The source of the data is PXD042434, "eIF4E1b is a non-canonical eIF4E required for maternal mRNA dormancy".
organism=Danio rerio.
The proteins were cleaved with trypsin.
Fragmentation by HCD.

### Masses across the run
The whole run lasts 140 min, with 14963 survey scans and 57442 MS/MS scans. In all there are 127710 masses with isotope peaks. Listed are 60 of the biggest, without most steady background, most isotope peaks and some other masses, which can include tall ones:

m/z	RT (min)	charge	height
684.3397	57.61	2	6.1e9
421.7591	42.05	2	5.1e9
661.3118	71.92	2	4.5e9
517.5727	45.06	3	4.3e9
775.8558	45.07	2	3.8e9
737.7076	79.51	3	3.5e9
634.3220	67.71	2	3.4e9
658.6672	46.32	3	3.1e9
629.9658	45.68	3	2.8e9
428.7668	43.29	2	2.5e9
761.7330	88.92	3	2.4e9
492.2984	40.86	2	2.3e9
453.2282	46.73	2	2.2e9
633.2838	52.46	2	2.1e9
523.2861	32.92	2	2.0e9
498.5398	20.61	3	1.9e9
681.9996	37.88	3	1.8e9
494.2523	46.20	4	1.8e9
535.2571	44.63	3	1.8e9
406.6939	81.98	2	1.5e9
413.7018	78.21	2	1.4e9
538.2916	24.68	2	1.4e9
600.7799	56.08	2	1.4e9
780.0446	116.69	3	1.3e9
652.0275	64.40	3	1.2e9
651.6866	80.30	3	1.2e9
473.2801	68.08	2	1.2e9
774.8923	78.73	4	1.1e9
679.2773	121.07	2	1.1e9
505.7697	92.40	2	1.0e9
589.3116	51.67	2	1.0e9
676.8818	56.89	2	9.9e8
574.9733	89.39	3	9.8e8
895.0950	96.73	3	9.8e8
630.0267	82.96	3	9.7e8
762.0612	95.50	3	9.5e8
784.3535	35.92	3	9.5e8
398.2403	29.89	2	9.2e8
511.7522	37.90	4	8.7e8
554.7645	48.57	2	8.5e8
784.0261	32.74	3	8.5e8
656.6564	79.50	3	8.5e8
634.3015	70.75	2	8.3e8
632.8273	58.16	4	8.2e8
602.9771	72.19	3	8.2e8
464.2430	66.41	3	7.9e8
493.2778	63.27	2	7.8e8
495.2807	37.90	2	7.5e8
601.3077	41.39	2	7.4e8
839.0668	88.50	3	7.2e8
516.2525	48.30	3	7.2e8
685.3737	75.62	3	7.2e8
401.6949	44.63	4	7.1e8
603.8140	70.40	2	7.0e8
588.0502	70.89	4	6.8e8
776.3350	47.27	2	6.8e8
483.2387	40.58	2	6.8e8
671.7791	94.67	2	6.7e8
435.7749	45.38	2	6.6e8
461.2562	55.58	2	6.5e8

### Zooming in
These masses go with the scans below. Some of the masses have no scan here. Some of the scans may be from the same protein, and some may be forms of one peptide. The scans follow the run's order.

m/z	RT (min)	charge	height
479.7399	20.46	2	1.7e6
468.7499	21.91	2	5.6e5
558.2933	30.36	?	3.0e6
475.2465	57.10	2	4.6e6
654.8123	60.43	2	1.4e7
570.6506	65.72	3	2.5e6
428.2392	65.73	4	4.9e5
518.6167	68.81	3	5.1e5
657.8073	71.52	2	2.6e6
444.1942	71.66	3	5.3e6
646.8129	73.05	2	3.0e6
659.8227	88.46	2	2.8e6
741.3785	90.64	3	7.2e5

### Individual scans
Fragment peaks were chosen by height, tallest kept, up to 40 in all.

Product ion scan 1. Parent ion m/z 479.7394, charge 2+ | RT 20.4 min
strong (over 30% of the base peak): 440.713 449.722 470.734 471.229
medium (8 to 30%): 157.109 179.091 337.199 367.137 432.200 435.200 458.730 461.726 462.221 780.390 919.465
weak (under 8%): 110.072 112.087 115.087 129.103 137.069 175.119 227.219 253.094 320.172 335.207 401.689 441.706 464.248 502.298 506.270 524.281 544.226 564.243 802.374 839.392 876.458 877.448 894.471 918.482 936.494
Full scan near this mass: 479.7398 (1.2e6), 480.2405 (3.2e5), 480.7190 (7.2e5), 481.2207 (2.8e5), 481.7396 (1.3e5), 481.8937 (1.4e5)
Peak assignments:
y1 175.119
y4 524.281
y6 802.374
y6++ 401.689
b2 320.172
b3 435.200
y1-H2O 157.109
y4-H2O 506.270
parent-H2O++ 470.734
parent-NH3++ 471.229
Imm-R-NH3 112.087
Best match: RYDEVVR, carrying a sodium ion in place of a proton (+21.982 Da) at an undetermined site (confidence 0.35)
From: Elongation factor 1-alpha (eef1a1l3, Q7ZWA1), if the peptide is right

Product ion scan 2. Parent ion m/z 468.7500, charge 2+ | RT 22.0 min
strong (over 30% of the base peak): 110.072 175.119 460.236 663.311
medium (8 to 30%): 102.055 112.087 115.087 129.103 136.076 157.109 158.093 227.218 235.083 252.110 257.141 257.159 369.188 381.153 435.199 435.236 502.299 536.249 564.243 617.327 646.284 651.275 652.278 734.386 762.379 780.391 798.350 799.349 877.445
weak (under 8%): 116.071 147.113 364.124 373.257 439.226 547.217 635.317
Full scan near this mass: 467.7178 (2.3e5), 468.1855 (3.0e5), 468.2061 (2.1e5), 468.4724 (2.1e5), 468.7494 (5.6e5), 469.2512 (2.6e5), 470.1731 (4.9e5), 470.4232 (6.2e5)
Peak assignments:
y1 175.119
y3 373.257
y4 502.299
y5 617.327
y6 780.391
b3 435.199
b4 564.243
b5 663.311
b6 762.379
y1-H2O 157.109
y1-NH3 158.093
y2-NH3 257.159
b4-NH3 547.217
b5-NH3 646.284
a4 536.249
a5 635.317
a6 734.386
parent-NH3++ 460.236
Imm-E 102.055
Imm-R-NH3 112.087
Imm-Y 136.076
Best match: RYDEVVR (confidence 0.99)
From: Elongation factor 1-alpha (eef1a1l3, Q7ZWA1)

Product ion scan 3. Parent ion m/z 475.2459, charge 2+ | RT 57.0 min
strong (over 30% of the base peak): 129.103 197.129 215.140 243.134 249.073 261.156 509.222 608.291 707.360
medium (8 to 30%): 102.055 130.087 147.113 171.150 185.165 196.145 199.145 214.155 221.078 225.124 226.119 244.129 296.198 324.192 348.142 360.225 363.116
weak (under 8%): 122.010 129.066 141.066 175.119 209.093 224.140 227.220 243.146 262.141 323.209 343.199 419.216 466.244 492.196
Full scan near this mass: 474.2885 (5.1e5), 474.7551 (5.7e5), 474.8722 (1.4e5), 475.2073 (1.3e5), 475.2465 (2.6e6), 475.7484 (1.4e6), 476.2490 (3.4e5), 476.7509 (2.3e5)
Peak assignments:
y1 147.113
y2 261.156
y3 360.225
y4 509.222
y5 608.291
y6 707.360
b2 243.134
y1-H2O 129.103
y1-NH3 130.087
y2-H2O 243.146
y2-NH3 244.129
y3-NH3 343.199
y4-NH3 492.196
b2-H2O 225.124
b3-H2O 324.192
a1 102.055
a2 215.140
parent-H2O++ 466.244
internal VV-CO 171.150
internal VV 199.145
internal VC[+45.9877]-CO 221.078
internal VC[+45.9877] 249.073
internal VVC[+45.9877] 348.142
internal C[+45.9877]VN 363.116
Best match: Q[+0.9840]LVVC[+45.9877]VNK (confidence 0.90)
From: Elongation factor 1-alpha (eef1a1l3, Q7ZWA1)

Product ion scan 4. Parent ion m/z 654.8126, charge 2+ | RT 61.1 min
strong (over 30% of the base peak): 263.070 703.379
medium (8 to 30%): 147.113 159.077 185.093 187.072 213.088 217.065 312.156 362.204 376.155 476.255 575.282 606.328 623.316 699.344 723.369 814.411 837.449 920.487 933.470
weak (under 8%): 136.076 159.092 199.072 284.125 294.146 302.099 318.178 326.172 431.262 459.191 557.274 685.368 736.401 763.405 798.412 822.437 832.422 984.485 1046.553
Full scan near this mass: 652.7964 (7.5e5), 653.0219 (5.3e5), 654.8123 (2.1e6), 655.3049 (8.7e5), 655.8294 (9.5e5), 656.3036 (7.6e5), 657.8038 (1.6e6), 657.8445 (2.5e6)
Peak assignments:
y1 147.113
y3 362.204
y5 606.328
y6 703.379
y7 832.422
y8 933.470
y9 1046.553
b2 263.070
b3 376.155
y6-H2O 685.368
y7-H2O 814.411
b2-CH4SO 199.072
b3-CH4SO 312.156
b4-H2O 459.191
internal PPFSQ 557.274
Best match: M(+15.99)DLTEPPFSQK (confidence 0.99)
From: Elongation factor 1-alpha (eef1a1l3, Q7ZWA1)

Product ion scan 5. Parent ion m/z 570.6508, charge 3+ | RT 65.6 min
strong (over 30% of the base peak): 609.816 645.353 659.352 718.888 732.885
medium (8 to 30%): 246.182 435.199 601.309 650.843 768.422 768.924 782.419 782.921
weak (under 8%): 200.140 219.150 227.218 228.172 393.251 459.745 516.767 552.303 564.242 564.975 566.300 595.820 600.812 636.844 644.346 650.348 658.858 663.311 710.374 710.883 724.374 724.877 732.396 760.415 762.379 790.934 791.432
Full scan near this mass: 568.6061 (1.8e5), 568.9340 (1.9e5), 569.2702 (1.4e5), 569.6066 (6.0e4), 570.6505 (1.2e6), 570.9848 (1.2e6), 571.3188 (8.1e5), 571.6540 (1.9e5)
Against scan 2, this peptide measures about 773.45 Da heavier. Shared peaks include scan 2's b3, b4, b5 and b6.
Peak assignments:
y2 246.182
y3 393.251
b3 435.199
b4 564.242
b5 663.311
b6 762.379
b7++ 459.745
b8++ 516.767
b9++ 566.300
b10++ 609.816
b11++ 659.352
b12++ 732.885
b13++ 782.419
y2-H2O 228.172
y13-H2O++ 768.422
b10-H2O++ 600.812
b10-NH3++ 601.309
b11-H2O++ 650.348
b11-NH3++ 650.843
b12-NH3++ 724.374
parent-NH3+++ 564.975
b12-NH3++ 13C 724.877
y13-H2O++ 13C 768.924
b13++ 13C 782.921
Best match: RYDEVVRNVSVFVK (confidence 0.99)
From: Elongation factor 1-alpha (eef1a1l3, Q7ZWA1)

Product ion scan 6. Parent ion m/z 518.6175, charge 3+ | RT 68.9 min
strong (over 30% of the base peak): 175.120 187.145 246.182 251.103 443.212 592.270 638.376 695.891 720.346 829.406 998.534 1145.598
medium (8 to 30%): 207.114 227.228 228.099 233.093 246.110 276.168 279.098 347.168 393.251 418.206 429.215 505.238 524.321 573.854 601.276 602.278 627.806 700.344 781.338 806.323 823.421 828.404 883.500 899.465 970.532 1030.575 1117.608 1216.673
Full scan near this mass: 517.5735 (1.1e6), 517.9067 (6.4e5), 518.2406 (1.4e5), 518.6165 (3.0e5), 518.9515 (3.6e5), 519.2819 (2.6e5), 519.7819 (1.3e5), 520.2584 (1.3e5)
Relative to scan 5, the neutral mass is about 156.10 Da lighter. Recurring here: that scan's y2 and y3. Shifted by that mass: that scan's b3 to 279.098 (b2 here).
Peak assignments:
y2 246.182
y3 393.251
y9++ 524.321
y10++ 573.854
y11++ 638.376
y12++ 695.891
b2 279.098
a2 251.103
internal DEVV 443.212
Best match: YDEVVRNVSVFVK (confidence 0.95)
From: Elongation factor 1-alpha (eef1a1l3, Q7ZWA1)

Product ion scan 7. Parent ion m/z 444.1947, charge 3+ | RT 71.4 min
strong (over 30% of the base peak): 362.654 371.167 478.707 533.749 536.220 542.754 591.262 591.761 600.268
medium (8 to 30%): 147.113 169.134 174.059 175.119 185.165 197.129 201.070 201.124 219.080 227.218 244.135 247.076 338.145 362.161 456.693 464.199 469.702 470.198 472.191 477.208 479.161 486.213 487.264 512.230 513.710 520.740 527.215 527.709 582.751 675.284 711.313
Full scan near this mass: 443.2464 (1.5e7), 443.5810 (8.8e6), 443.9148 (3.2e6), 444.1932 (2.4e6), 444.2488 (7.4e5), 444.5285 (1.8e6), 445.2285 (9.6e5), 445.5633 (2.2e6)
Peak assignments: none made
Best match: no reliable match

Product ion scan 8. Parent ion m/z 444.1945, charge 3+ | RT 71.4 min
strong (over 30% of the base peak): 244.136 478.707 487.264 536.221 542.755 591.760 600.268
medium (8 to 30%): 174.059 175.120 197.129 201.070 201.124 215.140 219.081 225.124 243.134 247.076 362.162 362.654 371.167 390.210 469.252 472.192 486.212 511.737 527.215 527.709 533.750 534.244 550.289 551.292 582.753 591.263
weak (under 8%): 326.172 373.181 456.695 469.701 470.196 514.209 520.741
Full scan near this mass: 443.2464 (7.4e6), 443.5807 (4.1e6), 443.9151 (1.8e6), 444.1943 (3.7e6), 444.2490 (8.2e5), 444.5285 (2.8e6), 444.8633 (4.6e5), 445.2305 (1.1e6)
Peak assignments: none made
Best match: not identified

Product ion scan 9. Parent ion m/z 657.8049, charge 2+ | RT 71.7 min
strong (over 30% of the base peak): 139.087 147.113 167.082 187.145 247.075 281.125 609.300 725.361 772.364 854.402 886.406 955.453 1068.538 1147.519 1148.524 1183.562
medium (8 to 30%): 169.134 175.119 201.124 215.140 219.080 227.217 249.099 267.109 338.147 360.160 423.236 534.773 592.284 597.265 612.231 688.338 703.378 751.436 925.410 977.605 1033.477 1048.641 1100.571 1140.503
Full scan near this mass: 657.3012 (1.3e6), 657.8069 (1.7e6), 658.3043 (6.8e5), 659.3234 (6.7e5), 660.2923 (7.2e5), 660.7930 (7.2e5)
Peak assignments:
y1 147.113
y6 703.378
y7 854.402
y8 955.453
y9 1068.538
y9++ 534.773
y10 1183.562
y10++ 592.284
b2 247.075
b3 360.160
b5 612.231
a2 219.080
Best match: MDLTEPPFSQK plus a sodium ion in place of a proton (+21.982 Da), site not determined (confidence 0.90)
From: Elongation factor 1-alpha (eef1a1l3, Q7ZWA1)

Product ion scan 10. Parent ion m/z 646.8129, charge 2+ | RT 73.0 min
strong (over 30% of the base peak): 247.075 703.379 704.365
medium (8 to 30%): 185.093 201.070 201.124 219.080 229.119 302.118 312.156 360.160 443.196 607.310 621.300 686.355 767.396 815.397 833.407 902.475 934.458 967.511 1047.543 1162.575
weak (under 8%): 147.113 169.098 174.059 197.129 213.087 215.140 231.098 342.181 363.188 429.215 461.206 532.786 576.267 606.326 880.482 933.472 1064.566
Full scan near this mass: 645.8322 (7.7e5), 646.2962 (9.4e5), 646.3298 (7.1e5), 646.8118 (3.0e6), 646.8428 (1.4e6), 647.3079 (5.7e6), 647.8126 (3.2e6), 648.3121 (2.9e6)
Relative to scan 4, the neutral mass is about 16.00 Da lighter. The peaks in common include that scan's y1, y5, y6 and y8. Shifted by that mass: scan 4's b2 to 247.075, b3 to 360.160.
Peak assignments:
y1 147.113
y5 606.326
y6 703.379
y8 933.472
b2 247.075
b3 360.160
b4 461.206
y6-NH3 686.355
y7-NH3 815.397
b4-H2O 443.196
a2 219.080
internal PPF 342.181
internal PPFS 429.215
Best match: MDLTEPPFSQK (confidence 0.99)
From: Elongation factor 1-alpha (eef1a1l3, Q7ZWA1)

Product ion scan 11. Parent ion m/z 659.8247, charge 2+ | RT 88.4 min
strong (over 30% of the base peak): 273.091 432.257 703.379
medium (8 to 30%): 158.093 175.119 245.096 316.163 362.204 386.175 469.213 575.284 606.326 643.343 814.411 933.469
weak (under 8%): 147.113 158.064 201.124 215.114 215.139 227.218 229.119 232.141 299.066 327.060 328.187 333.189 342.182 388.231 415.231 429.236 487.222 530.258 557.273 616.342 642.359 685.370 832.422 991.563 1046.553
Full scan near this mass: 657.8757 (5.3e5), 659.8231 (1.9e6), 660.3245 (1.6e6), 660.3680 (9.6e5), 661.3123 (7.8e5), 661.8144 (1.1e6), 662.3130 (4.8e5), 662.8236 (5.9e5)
Against scan 10, the neutral mass is about 26.02 Da heavier. Shared peaks include that scan's y1, y5, y6 and y8. Moved by the same mass: scan 10's b2 to 273.091, b3 to 386.175, b4 to 487.222.
Peak assignments:
y1 147.113
y3 362.204
y5 606.326
y6 703.379
y7 832.422
y8 933.469
y9 1046.553
b1 158.064
b2 273.091
b3 386.175
b4 487.222
y6-H2O 685.370
y7-H2O 814.411
b4-H2O 469.213
a2 245.096
internal DL-CO 201.124
internal LT 215.139
internal DL 229.119
internal PPF 342.182
internal PPFSQ 557.273
Best match: (+26.02)-MDLTEPPFSQK (confidence 0.90)
From: Elongation factor 1-alpha (eef1a1l3, Q7ZWA1)

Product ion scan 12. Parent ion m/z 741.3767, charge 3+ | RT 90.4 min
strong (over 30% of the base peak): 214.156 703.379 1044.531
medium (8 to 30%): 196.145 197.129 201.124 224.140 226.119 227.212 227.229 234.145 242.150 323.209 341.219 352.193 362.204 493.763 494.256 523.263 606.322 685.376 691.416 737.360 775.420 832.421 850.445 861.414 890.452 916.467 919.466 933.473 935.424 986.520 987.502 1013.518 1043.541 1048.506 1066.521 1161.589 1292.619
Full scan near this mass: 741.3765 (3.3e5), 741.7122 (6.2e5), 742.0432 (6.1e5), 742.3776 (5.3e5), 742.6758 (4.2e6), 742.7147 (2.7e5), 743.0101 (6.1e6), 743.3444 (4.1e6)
Compared with scan 10, the neutral mass is about 929.50 Da heavier. The peaks in common include scan 10's y5, y6 and y8.
Peak assignments:
y3 362.204
y5 606.322
y6 703.379
y6++ 352.193
y7 832.421
y8 933.473
y10 1161.589
y11 1292.619
b2 242.150
b3 341.219
b2-H2O 224.140
b3-H2O 323.209
a2 214.156
Best match: QLVVC[+45.9877]VNKMDLTEPPFSQK (confidence 0.90)
From: Elongation factor 1-alpha (eef1a1l3, Q7ZWA1)

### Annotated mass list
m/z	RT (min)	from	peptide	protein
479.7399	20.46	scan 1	RYDEVVR + a sodium ion in place of a proton (+21.982 Da) (site open) (only a guess)	eef1a1l3, if the peptide is right
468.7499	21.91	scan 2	RYDEVVR	eef1a1l3
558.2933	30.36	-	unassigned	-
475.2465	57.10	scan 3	Q[+0.9840]LVVC[+45.9877]VNK	eef1a1l3
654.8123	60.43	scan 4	M(+15.99)DLTEPPFSQK	eef1a1l3
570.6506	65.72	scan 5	RYDEVVRNVSVFVK	eef1a1l3
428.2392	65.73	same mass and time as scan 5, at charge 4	RYDEVVRNVSVFVK	eef1a1l3
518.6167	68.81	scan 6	YDEVVRNVSVFVK	eef1a1l3
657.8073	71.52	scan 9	MDLTEPPFSQK plus a sodium ion in place of a proton (+21.982 Da), site not determined	eef1a1l3
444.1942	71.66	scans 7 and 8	unassigned	-
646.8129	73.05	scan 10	MDLTEPPFSQK	eef1a1l3
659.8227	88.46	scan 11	(+26.02)-MDLTEPPFSQK	eef1a1l3
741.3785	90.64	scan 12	QLVVC[+45.9877]VNKMDLTEPPFSQK	eef1a1l3

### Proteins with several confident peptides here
- Scans 2, 3, 4, 5, 6, 9, 10, 11 and 12: 6 peptides of Elongation factor 1-alpha (eef1a1l3, Q7ZWA1). These scans cover residues 172-204 of its 483 residues. Scan 1 may belong here too.